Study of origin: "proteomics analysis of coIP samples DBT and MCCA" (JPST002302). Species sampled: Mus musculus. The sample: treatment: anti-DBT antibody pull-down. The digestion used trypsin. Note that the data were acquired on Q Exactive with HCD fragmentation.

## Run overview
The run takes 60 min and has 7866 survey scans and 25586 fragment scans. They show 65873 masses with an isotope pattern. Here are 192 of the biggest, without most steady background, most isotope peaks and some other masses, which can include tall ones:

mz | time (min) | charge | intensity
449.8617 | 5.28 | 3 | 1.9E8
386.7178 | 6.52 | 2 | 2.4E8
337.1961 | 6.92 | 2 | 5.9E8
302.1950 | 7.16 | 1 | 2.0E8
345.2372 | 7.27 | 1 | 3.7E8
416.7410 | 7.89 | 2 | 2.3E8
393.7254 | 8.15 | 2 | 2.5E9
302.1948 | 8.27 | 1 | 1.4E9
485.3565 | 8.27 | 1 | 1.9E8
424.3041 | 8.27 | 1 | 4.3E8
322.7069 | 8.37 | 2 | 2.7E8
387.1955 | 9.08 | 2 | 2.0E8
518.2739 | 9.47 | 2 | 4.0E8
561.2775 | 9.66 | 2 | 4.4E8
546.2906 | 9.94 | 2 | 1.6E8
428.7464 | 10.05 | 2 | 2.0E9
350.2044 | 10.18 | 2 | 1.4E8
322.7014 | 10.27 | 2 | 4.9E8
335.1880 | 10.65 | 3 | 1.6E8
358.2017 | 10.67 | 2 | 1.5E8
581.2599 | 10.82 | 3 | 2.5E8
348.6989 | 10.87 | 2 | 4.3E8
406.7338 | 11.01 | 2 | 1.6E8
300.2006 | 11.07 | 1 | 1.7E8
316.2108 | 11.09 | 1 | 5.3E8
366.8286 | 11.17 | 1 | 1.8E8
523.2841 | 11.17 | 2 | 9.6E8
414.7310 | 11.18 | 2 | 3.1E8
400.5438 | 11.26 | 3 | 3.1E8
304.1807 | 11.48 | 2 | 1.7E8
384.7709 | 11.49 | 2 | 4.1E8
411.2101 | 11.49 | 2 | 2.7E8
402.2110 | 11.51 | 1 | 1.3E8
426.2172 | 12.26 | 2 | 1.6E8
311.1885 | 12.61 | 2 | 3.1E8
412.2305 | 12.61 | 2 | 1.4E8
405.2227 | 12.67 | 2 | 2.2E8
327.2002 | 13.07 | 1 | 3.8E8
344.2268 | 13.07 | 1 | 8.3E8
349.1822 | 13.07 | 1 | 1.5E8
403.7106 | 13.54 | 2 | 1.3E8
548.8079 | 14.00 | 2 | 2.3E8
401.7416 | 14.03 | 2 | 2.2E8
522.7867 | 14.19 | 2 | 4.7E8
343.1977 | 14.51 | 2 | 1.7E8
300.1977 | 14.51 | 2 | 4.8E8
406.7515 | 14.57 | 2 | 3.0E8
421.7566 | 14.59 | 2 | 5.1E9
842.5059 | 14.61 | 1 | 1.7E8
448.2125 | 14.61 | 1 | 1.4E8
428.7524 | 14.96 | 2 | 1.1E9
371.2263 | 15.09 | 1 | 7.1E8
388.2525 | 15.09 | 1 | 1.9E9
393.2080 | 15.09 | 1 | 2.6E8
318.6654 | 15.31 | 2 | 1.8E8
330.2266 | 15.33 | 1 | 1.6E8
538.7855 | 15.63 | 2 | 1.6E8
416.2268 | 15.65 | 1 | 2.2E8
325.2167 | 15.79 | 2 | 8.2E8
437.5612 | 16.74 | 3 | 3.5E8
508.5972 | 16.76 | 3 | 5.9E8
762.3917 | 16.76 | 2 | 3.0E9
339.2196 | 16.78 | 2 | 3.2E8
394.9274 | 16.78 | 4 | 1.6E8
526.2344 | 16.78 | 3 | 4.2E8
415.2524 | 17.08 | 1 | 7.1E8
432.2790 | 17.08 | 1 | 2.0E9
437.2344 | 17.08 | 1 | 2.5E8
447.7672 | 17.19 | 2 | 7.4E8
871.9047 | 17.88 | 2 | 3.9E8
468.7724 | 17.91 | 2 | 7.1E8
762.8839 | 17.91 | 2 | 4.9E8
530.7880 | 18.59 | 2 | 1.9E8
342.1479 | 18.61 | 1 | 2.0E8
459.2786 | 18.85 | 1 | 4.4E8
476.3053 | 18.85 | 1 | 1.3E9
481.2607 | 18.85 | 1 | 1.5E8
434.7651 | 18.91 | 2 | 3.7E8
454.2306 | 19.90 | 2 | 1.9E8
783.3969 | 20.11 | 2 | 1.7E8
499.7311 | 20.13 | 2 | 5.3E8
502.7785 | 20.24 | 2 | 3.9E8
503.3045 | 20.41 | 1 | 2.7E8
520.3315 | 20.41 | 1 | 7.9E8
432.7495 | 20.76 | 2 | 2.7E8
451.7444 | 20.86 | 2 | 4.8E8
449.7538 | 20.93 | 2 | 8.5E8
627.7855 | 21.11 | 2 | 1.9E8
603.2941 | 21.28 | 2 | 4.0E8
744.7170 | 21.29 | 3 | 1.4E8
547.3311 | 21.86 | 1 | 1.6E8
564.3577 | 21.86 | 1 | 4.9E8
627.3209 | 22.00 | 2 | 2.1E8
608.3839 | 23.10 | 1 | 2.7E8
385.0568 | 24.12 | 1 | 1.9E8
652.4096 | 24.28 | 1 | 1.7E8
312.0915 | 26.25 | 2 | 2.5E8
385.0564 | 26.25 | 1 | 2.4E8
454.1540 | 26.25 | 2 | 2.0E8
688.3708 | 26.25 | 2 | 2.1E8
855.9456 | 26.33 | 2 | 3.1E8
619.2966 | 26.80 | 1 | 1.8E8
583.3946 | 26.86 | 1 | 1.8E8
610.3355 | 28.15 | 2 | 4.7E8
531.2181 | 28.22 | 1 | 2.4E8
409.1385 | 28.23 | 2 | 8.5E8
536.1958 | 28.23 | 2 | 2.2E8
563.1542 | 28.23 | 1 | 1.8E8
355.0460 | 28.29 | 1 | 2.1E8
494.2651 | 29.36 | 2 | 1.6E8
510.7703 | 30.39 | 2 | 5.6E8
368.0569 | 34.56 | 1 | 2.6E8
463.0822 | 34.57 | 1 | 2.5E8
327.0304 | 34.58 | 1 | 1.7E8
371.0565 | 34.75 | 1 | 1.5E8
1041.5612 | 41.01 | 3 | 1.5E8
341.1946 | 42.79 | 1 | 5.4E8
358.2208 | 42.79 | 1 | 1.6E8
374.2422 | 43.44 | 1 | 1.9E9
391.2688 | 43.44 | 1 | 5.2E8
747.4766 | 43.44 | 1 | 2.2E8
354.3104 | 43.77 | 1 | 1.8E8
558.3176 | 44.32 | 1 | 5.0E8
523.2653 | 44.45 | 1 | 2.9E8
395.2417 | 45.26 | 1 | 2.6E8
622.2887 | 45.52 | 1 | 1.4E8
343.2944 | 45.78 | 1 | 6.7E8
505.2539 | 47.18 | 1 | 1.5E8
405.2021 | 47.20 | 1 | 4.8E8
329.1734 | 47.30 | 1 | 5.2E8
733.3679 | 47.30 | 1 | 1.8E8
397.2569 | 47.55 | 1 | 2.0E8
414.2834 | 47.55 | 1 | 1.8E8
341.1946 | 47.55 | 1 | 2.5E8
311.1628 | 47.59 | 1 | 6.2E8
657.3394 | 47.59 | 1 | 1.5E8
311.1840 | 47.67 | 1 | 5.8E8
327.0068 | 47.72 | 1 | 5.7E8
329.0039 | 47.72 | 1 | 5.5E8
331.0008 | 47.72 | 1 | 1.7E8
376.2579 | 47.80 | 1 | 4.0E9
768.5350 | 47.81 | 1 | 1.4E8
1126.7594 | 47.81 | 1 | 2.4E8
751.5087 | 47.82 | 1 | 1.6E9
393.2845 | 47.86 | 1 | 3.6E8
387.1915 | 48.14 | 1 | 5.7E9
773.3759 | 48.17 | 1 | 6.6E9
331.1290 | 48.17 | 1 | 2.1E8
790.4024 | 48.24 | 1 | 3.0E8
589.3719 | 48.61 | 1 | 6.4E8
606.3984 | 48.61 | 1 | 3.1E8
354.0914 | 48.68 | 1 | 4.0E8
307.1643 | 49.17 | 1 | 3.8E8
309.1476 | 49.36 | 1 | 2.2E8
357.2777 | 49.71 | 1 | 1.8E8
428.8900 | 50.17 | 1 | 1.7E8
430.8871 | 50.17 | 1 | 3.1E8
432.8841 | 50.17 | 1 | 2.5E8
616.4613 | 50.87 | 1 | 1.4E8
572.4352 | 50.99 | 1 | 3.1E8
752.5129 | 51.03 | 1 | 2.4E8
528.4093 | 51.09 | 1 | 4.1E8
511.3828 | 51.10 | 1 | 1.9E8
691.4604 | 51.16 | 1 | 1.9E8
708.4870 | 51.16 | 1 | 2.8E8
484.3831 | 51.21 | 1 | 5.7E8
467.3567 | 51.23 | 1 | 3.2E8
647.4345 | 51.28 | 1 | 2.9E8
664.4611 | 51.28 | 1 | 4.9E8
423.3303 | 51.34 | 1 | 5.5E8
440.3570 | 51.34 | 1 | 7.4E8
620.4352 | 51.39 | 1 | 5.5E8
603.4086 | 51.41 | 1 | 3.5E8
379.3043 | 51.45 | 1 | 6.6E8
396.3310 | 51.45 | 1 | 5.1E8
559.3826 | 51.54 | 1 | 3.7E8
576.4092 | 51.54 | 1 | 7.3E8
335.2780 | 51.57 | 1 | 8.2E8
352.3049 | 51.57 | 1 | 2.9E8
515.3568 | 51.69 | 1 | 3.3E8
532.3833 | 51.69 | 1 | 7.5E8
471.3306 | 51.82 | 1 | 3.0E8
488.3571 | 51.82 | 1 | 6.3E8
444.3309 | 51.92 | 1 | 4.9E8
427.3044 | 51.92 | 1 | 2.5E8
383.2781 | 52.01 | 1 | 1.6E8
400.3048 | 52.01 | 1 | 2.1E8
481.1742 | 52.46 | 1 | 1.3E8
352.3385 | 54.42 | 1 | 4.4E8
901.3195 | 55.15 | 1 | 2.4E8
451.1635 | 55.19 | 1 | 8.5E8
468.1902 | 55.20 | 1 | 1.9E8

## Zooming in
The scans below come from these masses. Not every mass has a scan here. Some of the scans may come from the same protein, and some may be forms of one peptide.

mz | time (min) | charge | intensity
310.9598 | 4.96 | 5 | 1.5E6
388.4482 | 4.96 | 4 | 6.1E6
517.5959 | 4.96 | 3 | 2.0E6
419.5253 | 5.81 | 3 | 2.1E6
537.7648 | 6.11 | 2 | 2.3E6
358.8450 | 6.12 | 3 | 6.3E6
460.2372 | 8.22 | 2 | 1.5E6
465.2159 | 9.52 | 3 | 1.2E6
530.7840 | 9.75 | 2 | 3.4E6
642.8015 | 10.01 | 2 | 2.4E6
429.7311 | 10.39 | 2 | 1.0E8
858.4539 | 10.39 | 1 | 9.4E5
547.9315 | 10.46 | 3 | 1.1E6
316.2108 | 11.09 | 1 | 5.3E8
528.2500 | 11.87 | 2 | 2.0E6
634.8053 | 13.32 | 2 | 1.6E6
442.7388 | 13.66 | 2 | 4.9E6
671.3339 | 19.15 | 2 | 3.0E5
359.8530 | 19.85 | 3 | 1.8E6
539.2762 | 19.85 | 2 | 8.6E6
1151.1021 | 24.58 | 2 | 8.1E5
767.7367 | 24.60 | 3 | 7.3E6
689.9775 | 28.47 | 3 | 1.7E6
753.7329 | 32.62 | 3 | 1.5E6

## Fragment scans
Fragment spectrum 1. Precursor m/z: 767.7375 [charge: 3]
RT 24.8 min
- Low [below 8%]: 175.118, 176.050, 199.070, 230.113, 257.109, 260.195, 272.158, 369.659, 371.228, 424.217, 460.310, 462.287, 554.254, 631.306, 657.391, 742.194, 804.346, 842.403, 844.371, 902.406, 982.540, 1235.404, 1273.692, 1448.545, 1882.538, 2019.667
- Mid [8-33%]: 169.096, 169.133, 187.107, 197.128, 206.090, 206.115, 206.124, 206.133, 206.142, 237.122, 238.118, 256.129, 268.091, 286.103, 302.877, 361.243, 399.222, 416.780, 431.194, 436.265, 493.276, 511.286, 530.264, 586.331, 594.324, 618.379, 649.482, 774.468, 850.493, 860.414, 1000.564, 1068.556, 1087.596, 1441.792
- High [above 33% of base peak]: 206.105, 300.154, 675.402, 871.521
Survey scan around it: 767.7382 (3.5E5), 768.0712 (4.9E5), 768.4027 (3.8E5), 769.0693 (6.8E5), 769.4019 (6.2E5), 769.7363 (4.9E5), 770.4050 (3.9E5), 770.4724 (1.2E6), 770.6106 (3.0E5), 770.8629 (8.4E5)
Sequences that fit:
#1 ADIVMTQTPASVSEPVGGTVTIK | almost certain, 99%
Ion assignments: y2 260.195; y3 361.243; y4 460.310; y6 618.379; y7 675.402; y8 774.468; y9 871.521; y9 2+ 436.265; y10 1000.564; y11 1087.596; y13 1273.692; y15 1441.792; b3 300.154; b4 399.222; b5 530.264; b6 631.306; b8 860.414; y7-H2O 657.391; b8-H2O 842.403; a3 272.158; a4 371.228; internal PA 169.096; internal PV-CO 169.133; internal SV 187.107; internal PV 197.128; internal TQ 230.113; internal PAS-H2O 238.118; internal PAS 256.129; internal PVGGTV 511.286

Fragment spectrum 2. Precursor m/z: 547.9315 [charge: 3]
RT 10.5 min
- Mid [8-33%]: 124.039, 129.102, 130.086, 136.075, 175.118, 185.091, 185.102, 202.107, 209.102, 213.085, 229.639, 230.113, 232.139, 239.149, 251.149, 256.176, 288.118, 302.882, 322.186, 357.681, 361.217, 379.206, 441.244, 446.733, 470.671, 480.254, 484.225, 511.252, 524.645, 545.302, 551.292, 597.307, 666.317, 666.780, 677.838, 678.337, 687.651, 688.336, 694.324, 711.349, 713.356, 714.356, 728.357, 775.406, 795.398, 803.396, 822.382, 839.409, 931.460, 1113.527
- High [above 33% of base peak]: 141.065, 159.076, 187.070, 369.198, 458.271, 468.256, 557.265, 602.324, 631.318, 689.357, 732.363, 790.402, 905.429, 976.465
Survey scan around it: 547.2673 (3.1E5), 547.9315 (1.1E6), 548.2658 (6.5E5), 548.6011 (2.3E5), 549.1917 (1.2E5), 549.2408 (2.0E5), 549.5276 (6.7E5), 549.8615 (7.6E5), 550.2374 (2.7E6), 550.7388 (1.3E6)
Sequences that fit:
#1 GETGALHAN(deam)TSGSPSVR | almost certain, 99%
Source protein: Ubiquinone biosynthesis O-methyltransferase, mitochondrial (Coq3, Q8BMS4)
Ion assignments: y1 175.118; y3 361.217; y4 458.271; y4 2+ 229.639; y5 545.302; y6 602.324; y7 689.357; y8 790.402; y9 905.429; y10 976.465; y11 1113.527; y11 2+ 557.265; y14 2+ 677.838; y15 2+ 728.357; b2 187.070; b3 288.118; b7 666.317; y2-H2O 256.176; y4-NH3 441.244; b6-H2O 511.252; a2 159.076; internal SP 185.091; internal HA 209.102; internal TGA 230.113; internal LH 251.149; internal ALH 322.186; internal GALH 379.206; y14 2+ isotope 678.337

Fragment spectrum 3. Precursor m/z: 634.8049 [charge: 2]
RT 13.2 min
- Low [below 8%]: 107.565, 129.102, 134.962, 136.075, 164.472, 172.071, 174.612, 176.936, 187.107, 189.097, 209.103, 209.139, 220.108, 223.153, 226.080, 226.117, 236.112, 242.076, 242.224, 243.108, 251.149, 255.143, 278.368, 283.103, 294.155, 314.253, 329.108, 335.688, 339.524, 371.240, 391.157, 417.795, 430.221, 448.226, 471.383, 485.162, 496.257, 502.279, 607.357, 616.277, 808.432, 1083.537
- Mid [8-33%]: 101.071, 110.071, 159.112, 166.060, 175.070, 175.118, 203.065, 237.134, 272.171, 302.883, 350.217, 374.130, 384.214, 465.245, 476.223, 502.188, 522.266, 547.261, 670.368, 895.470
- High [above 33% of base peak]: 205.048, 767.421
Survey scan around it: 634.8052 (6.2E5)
Sequences that fit:
#1 DSGNQPPAMVPR | almost certain, 99%
Source protein: Glutathione S-transferase kappa 1 (Gstk1, Q9DCM2)
Ion assignments: y1 175.118; y2 272.171; y3 371.240; y4 502.279; y6 670.368; y6 2+ 335.688; y7 767.421; y7 2+ 384.214; y8 895.470; b2 203.065; b4 374.130; b5 502.188; y2-NH3 255.143; b3-H2O 242.076; b5-NH3 485.162; a2 175.070; internal GN 172.071; internal QP 226.117; internal NQ 243.108; internal PPAMV 496.257; immonium Q 101.071

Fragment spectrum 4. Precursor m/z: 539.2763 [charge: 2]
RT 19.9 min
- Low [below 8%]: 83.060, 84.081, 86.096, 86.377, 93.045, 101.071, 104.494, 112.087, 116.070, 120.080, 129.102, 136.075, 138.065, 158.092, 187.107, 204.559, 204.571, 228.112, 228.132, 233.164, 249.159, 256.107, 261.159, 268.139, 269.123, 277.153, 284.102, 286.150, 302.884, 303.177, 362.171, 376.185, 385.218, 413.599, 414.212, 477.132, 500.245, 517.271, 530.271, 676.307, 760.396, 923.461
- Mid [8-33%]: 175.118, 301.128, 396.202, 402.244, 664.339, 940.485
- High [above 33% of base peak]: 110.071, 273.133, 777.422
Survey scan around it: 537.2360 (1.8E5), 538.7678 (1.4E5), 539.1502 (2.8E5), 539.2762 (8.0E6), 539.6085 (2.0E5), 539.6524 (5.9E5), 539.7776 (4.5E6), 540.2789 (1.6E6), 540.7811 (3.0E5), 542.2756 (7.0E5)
Sequences that fit:
#1 HYLFDVQR | almost certain, 99%
Source protein: ATP synthase peripheral stalk subunit b, mitochondrial (Atp5pb, Q9CQQ7)
Ion assignments: y1 175.118; y2 303.177; y3 402.244; y4 517.271; y5 664.339; y6 777.422; y7 940.485; b2 301.128; b3 414.212; b5 676.307; y1-NH3 158.092; y2-NH3 286.150; y3-NH3 385.218; y4-NH3 500.245; y6-NH3 760.396; y7-NH3 923.461; b3-H2O 396.202; a2 273.133; prec-H2O 2+ 530.271; internal VQ 228.132; internal LF-CO 233.164; internal YL-CO 249.159; internal LF 261.159; internal YL 277.153; internal FDV 362.171; internal LFD 376.185; immonium L/I 86.096; immonium Q 101.071; immonium H 110.071; immonium R-NH3 112.087; immonium F 120.080; immonium Y 136.075

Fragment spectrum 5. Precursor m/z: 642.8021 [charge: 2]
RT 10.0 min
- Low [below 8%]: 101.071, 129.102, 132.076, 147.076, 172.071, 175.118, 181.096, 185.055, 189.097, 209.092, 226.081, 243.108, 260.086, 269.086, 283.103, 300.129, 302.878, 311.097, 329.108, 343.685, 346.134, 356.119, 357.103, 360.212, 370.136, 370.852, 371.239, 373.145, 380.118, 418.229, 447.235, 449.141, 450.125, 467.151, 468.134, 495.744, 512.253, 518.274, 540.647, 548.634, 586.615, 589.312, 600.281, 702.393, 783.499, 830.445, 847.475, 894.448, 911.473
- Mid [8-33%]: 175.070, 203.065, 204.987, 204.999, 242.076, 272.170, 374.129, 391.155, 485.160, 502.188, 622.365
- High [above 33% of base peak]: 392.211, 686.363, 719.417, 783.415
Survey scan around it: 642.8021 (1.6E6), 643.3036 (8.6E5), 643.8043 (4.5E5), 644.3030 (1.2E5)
Compared with scan 3, this peptide measures about 15.99 Da heavier. Recurring here: that scan's b2, b4, b5, y1, y2 and y3. Moved by the same mass, divided by the ion's charge: that scan's y4 to 518.274, y6 to 686.363, y6 2+ to 343.685, y7 to 783.415, y7 2+ to 392.211.
Sequences that fit:
#1 DSGNQPPAM(ox)VPR | almost certain, 99%
Source protein: Glutathione S-transferase kappa 1 (Gstk1, Q9DCM2)
Ion assignments: y1 175.118; y2 272.170; y3 371.239; y4 518.274; y5 589.312; y6 686.363; y6 2+ 343.685; y7 783.415; y7 2+ 392.211; y8 911.473; b2 203.065; b3 260.086; b4 374.129; b5 502.188; y6-CH4SO 622.365; y7-CH4SO 719.417; y7-CH4SO 2+ 360.212; y8-CH4SO 847.475; y8-NH3 894.448; b2-H2O 185.055; b3-H2O 242.076; b4-H2O 356.119; b4-NH3 357.103; b5-NH3 485.160; a2 175.070; a4 346.134; internal GN 172.071; internal NQ 243.108; internal GNQ 300.129; internal PPAM(ox)V 512.253; immonium Q 101.071

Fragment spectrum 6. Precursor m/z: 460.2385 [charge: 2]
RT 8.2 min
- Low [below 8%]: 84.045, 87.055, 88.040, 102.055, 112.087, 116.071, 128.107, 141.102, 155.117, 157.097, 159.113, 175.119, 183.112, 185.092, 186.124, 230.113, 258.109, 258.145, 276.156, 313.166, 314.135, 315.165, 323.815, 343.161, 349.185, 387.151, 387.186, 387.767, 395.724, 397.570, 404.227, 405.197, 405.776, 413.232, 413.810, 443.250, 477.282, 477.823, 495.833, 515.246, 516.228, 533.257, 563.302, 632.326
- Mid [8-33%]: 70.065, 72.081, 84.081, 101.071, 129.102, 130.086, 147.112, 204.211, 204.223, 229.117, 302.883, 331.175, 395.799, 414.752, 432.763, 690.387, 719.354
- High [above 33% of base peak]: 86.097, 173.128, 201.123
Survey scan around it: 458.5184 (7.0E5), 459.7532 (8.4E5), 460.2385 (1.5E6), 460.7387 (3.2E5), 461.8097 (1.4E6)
Sequences that fit:
#1 SISVQQ(deam)EK | more likely than not, 65%
#2 SISVQ(deam)QEK | less likely, 30%
The site of the modification is ambiguous.
Source protein: ATP synthase peripheral stalk subunit b, mitochondrial (Atp5pb, Q9CQQ7)
Ion assignments under the best match: y1 147.112; y2 276.156; y3 405.197; y4 533.257; y5 632.326; y6 719.354; b2 201.123; y1-H2O 129.102; y1-NH3 130.086; y2-H2O 258.145; y3-H2O 387.186; y4-H2O 515.246; y4-NH3 516.228; b2-H2O 183.112; a2 173.128; internal QQ(deam)-CO 230.113; internal QQ(deam) 258.109; internal SVQ 315.165; internal QQ(deam)E 387.151; immonium V 72.081; immonium E-H2O 84.045; immonium K-NH3 84.081; immonium L/I 86.097; immonium Q 101.071; immonium E 102.055

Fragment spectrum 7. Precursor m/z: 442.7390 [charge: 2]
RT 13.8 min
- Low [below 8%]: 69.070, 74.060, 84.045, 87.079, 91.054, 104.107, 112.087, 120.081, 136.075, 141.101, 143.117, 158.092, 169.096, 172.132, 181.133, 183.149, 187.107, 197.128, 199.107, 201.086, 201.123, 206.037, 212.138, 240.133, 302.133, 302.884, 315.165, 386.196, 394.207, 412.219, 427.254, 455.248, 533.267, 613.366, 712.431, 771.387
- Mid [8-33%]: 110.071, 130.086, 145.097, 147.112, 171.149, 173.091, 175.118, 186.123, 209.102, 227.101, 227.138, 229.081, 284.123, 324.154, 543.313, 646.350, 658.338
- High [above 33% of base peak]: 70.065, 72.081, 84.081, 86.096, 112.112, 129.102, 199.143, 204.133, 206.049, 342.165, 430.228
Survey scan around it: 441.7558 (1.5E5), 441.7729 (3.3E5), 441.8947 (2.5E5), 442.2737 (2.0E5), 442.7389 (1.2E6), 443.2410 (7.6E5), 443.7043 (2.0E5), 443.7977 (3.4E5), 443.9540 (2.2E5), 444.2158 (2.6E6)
Sequences that fit: no peptide assigned

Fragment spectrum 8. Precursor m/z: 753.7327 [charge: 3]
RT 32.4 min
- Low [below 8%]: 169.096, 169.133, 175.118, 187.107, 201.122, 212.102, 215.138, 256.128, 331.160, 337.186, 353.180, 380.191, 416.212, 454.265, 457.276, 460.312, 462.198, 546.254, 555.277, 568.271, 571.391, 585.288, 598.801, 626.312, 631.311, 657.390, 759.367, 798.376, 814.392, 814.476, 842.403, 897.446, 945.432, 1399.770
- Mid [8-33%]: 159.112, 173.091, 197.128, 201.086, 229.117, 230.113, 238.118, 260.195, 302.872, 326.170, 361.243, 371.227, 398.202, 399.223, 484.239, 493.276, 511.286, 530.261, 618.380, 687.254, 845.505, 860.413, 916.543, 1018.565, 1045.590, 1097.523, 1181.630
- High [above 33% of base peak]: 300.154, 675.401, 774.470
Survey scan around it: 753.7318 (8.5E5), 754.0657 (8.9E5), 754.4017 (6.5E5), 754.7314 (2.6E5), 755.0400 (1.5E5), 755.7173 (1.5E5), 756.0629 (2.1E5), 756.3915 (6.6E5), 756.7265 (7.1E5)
Sequences that fit: unassigned

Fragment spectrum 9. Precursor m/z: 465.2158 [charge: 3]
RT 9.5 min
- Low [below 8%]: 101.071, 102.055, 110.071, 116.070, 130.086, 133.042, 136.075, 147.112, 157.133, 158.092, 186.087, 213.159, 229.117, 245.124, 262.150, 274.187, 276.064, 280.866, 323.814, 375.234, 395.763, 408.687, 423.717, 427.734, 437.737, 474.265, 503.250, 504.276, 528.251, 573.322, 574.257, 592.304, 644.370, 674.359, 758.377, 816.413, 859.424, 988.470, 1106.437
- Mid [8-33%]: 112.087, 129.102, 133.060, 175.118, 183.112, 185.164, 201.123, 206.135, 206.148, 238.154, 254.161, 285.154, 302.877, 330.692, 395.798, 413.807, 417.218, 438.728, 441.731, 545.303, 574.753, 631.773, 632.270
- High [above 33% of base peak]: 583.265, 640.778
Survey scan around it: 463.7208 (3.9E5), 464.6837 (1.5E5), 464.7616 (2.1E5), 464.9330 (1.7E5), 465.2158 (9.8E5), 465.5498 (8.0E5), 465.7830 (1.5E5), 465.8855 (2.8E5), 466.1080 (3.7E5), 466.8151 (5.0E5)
Sequences that fit:
#1 LDC(cam)ETDREISR | almost certain, 99%
Source protein: Ras-related protein Rab-12 (Rab12, P35283)
Ion assignments: y1 175.118; y2 262.150; y3 375.234; y4 504.276; y5 2+ 330.692; y7 2+ 438.728; y8 2+ 503.250; y9 2+ 583.265; y10 2+ 640.778; b2 229.117; y1-NH3 158.092; y2-NH3 245.124; y6-NH3 758.377; y7-NH3 859.424; y8-NH3 988.470; y9-H2O 2+ 574.257; y9-NH3 2+ 574.753; y10-H2O 2+ 631.773; y10-NH3 2+ 632.270; a2 201.123; internal DC(cam) 276.064; immonium E 102.055; immonium R-NH3 112.087; immonium C(cam) 133.042

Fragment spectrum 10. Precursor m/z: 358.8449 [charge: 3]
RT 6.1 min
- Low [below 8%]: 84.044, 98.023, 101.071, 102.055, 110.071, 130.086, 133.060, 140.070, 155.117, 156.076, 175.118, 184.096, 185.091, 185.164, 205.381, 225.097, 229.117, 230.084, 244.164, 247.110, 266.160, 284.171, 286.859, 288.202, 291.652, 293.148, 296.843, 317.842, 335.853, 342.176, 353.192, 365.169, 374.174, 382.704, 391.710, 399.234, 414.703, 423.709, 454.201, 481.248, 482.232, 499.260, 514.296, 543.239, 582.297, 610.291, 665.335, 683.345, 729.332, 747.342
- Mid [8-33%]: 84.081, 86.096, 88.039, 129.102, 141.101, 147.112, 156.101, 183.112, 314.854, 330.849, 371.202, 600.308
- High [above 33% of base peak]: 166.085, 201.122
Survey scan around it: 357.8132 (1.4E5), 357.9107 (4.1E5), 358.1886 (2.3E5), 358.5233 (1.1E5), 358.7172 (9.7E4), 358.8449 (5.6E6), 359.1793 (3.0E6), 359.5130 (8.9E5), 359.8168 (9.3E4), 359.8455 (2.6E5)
Sequences that fit:
#1 DIVM(ox)TQSHK | almost certain, 99%
Source protein: Immunoglobulin kappa chain variable 6-17 (Igkv6-17, P01633)
Ion assignments: y1 147.112; y2 284.171; y3 371.202; y4 499.260; y5 600.308; y6 747.342; y6 2+ 374.174; y7 2+ 423.709; b2 229.117; y1-H2O 129.102; y1-NH3 130.086; y2-H2O 266.160; y3-H2O 353.192; y4-H2O 481.248; y4-NH3 482.232; y5-H2O 582.297; y5-H2O 2+ 291.652; y6-CH4SO 683.345; y6-H2O 729.332; y6-CH4SO 2+ 342.176; y6-H2O 2+ 365.169; y7-CH4SO 2+ 391.710; y7-H2O 2+ 414.703; a1 88.039; a2 201.122; internal SH 225.097; internal VM(ox) 247.110; internal TQSH 454.201; immonium Q-NH3 84.044; immonium K-NH3 84.081; immonium L/I 86.096; immonium Q 101.071; immonium H 110.071

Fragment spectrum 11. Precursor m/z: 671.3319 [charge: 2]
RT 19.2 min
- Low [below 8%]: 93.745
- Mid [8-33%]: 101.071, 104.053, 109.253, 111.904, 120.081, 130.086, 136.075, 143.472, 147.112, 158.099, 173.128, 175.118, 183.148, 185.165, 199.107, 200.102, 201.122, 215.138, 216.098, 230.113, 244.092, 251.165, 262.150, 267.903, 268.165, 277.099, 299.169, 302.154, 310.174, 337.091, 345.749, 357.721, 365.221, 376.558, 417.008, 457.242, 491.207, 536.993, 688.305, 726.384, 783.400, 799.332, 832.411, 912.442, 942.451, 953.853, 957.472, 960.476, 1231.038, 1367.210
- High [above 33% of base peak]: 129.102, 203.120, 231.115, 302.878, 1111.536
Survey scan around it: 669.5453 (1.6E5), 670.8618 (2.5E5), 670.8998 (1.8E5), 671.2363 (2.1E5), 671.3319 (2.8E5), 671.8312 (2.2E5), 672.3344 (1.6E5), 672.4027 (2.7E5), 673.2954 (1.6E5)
Sequences that fit:
#1 MVAQEGPTAFYK | highly likely, 90%
Source protein: Putative mitochondrial transporter UCP3 (Ucp3, P56501)
Ion assignments: y1 147.112; y2 310.174; y3 457.242; y6 726.384; y7 783.400; y8 912.442; y10 1111.536; b2 231.115; b3 302.154; y1-H2O 129.102; y1-NH3 130.086; a2 203.120; internal VAQ 299.169; immonium Q 101.071; immonium M 104.053; immonium F 120.081; immonium Y 136.075

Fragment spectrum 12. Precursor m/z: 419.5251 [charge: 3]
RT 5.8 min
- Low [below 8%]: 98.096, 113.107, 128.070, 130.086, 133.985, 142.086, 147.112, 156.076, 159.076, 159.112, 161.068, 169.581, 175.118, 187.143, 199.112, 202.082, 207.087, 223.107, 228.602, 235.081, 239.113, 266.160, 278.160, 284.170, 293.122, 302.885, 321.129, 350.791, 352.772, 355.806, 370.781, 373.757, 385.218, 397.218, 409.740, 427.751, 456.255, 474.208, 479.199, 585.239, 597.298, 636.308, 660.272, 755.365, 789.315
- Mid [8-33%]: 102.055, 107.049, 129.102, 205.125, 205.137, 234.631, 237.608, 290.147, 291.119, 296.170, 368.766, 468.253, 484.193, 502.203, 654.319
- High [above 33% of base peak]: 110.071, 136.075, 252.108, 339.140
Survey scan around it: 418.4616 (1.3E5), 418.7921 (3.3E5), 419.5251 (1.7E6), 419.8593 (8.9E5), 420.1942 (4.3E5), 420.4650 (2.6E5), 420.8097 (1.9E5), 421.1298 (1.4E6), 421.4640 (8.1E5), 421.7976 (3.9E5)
Sequences that fit:
#1 TSAEIDGDFSSK | about even, 60%
Source protein: Unconventional myosin-IXb (Myo9b, Q9QY06), if the peptide is right
Ion assignments: y1 147.112; y4 468.253; y4 2+ 234.631; b8 789.315; y1-H2O 129.102; y1-NH3 130.086; immonium E 102.055

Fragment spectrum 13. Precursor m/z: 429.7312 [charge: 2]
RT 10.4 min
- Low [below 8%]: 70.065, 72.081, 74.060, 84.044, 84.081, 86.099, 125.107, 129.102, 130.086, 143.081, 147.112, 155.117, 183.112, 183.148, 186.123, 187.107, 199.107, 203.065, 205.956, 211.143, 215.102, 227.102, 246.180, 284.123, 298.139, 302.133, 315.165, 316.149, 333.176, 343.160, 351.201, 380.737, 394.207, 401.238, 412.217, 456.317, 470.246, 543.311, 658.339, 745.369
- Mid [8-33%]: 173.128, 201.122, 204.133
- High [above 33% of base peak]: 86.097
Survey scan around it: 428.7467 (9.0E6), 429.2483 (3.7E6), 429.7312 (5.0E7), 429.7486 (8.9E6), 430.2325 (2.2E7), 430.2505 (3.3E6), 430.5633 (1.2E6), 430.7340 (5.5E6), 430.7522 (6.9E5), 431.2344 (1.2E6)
Sequences that fit:
#1 LSDIPEGK | almost certain, 99%
Source protein: Cytochrome b-c1 complex subunit Rieske, mitochondrial (Uqcrfs1, Q9CR68)
Ion assignments: y1 147.112; y2 204.133; y3 333.176; y5 543.311; y6 658.339; y7 745.369; b2 201.122; b3 316.149; y1-H2O 129.102; y1-NH3 130.086; y2-H2O 186.123; y2-NH3 187.107; y3-H2O 315.165; y4-H2O 412.217; b2-H2O 183.112; b3-H2O 298.139; a2 173.128; internal IP-CO 183.148; internal PE-CO 199.107; internal SD 203.065; internal IP 211.143; internal PE 227.102; internal PEG 284.123; immonium P 70.065; immonium E-H2O 84.044; immonium K-NH3 84.081; immonium L/I 86.097

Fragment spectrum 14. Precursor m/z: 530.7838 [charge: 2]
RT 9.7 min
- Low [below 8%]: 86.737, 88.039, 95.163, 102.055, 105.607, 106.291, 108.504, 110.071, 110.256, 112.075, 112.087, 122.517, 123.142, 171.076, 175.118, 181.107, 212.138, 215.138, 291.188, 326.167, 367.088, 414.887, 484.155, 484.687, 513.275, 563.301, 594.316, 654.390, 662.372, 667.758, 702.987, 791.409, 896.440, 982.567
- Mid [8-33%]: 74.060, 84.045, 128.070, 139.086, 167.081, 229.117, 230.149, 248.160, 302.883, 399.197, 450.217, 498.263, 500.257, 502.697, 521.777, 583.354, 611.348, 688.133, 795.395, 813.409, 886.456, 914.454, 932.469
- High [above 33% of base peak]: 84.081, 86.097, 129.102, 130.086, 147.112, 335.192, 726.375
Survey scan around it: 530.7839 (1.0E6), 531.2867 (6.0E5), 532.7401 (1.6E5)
Sequences that fit:
#1 (ac)-RAEVLDSTK | more likely than not, 80%
Source protein: Cytochrome b-c1 complex subunit Rieske, mitochondrial (Uqcrfs1, Q9CR68), if the peptide is right
Ion assignments: y1 147.112; y2 248.160; y3 335.192; y4 450.217; y5 563.301; y6 662.372; y7 791.409; b3 399.197; b4 498.263; b5 611.348; b6 726.375; b7 813.409; b8 914.454; y1-H2O 129.102; y1-NH3 130.086; y2-H2O 230.149; b5-NH3 594.316; b7-H2O 795.395; b8-H2O 896.440; a5 583.354; a8 886.456; prec-H2O 2+ 521.777; internal EV 229.117; immonium T 74.060; immonium E-H2O 84.045; immonium K-NH3 84.081; immonium L/I 86.097; immonium D 88.039; immonium E 102.055; immonium R-NH3 112.087

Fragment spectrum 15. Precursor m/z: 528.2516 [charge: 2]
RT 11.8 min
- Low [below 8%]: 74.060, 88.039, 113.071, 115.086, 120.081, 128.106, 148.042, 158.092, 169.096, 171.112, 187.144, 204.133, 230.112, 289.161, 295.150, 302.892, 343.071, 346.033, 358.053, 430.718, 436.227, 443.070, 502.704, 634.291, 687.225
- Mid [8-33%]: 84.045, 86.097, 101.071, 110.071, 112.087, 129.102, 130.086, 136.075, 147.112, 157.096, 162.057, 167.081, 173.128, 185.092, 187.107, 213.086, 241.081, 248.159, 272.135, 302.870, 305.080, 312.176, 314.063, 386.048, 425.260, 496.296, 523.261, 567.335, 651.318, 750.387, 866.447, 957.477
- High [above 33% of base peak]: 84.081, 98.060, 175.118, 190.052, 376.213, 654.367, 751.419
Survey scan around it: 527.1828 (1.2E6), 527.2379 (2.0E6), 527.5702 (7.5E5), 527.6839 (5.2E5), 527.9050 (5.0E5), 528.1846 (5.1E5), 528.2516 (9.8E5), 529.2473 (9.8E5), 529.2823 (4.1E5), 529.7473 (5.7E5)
Sequences that fit:
#1 (ac)-M(ox)DPSAALHR | almost certain, 99%
Source protein: Ras-related protein Rab-12 (Rab12, P35283)
Ion assignments: y1 175.118; y2 312.176; y3 425.260; y4 496.296; y5 567.335; y6 654.367; y7 751.419; y7 2+ 376.213; y8 866.447; b1 190.052; b2 305.080; y1-NH3 158.092; y2-NH3 295.150; b2-CH4SO 241.081; a1 162.057; internal PS-CO 157.096; internal PS-H2O 167.081; internal PS 185.092; internal DP 213.086; internal SAA 230.112; immonium L/I 86.097; immonium D 88.039; immonium H 110.071; immonium R-NH3 112.087

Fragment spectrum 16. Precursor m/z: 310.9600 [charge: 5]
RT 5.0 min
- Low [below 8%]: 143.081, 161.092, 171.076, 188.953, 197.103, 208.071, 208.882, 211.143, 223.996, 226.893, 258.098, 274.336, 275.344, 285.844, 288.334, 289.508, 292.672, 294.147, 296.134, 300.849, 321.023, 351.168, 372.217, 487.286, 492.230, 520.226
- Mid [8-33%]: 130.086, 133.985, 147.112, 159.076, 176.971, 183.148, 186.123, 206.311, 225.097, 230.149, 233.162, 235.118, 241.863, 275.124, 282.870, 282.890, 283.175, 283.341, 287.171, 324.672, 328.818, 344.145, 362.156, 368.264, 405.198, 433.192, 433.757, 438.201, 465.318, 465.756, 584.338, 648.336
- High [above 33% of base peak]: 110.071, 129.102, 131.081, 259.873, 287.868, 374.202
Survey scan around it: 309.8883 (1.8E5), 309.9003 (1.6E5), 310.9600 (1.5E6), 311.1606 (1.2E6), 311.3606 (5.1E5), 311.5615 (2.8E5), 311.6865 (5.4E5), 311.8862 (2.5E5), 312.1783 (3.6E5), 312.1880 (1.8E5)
Sequences that fit:
#1 TSASHHPGKPLSGM(ox)K | highly likely, 90%
Source protein: Ubiquinone biosynthesis O-methyltransferase, mitochondrial (Coq3, Q8BMS4)
Ion assignments: y1 147.112; y2 294.147; y3 351.168; y4 438.201; y6 648.336; y6 2+ 324.672; y9 2+ 465.756; y1-H2O 129.102; y1-NH3 130.086; y2-CH4SO 230.149; y3-CH4SO 287.171; y4-CH4SO 374.202; y5-CH4SO 487.286; y6-CH4SO 584.338; y6-CH4SO 2+ 292.672; y9-CH4SO 2+ 433.757; b2-H2O 171.076; a2 161.092; internal PGK 283.175; internal ASH 296.134; internal SHH-H2O 344.145; internal SHH 362.156; internal ASHH 433.192; immonium H 110.071

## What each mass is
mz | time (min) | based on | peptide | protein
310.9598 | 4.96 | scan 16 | TSASHHPGKPLSGM(ox)K | Coq3
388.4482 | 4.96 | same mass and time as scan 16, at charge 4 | TSASHHPGKPLSGM(ox)K | Coq3
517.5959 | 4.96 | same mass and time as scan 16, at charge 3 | TSASHHPGKPLSGM(ox)K | Coq3
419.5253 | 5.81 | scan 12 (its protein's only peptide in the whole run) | TSAEIDGDFSSK (uncertain) | Myo9b, if the peptide is right (rests on one peptide)
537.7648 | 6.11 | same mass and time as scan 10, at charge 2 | DIVM(ox)TQSHK | Igkv6-17
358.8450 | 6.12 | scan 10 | DIVM(ox)TQSHK | Igkv6-17
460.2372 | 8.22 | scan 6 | SISVQQ(deam)EK (site uncertain) | Atp5pb
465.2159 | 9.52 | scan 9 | LDC(cam)ETDREISR | Rab12
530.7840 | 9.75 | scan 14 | (ac)-RAEVLDSTK (uncertain) | Uqcrfs1, if the peptide is right
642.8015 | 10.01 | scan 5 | DSGNQPPAM(ox)VPR | Gstk1
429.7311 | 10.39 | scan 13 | LSDIPEGK | Uqcrfs1
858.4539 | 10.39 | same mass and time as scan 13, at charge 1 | LSDIPEGK | Uqcrfs1
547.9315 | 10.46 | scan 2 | GETGALHAN(deam)TSGSPSVR | Coq3
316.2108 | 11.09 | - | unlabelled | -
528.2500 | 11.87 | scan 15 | (ac)-M(ox)DPSAALHR | Rab12
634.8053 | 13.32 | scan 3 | DSGNQPPAMVPR | Gstk1
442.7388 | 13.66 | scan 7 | unlabelled | -
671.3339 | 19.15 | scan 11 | MVAQEGPTAFYK | Ucp3
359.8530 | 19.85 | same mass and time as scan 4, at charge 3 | HYLFDVQR | Atp5pb
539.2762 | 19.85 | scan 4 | HYLFDVQR | Atp5pb
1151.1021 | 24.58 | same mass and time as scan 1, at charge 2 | ADIVMTQTPASVSEPVGGTVTIK | -
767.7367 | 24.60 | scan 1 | ADIVMTQTPASVSEPVGGTVTIK | -
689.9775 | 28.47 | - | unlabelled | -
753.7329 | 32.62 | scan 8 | unlabelled | -

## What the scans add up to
- Scans 2 and 16: 2 peptides of Ubiquinone biosynthesis O-methyltransferase, mitochondrial (Coq3, Q8BMS4). These scans cover residues 136-150 and 349-365 of its 370 residues.
- Scans 4 and 6: 2 peptides of ATP synthase peripheral stalk subunit b, mitochondrial (Atp5pb, Q9CQQ7). These scans cover residues 164-171 and 226-233 of its 256 residues.
- Scans 9 and 15: 2 peptides of Ras-related protein Rab-12 (Rab12, P35283). These scans cover residues 1-9 and 156-166 of its 243 residues.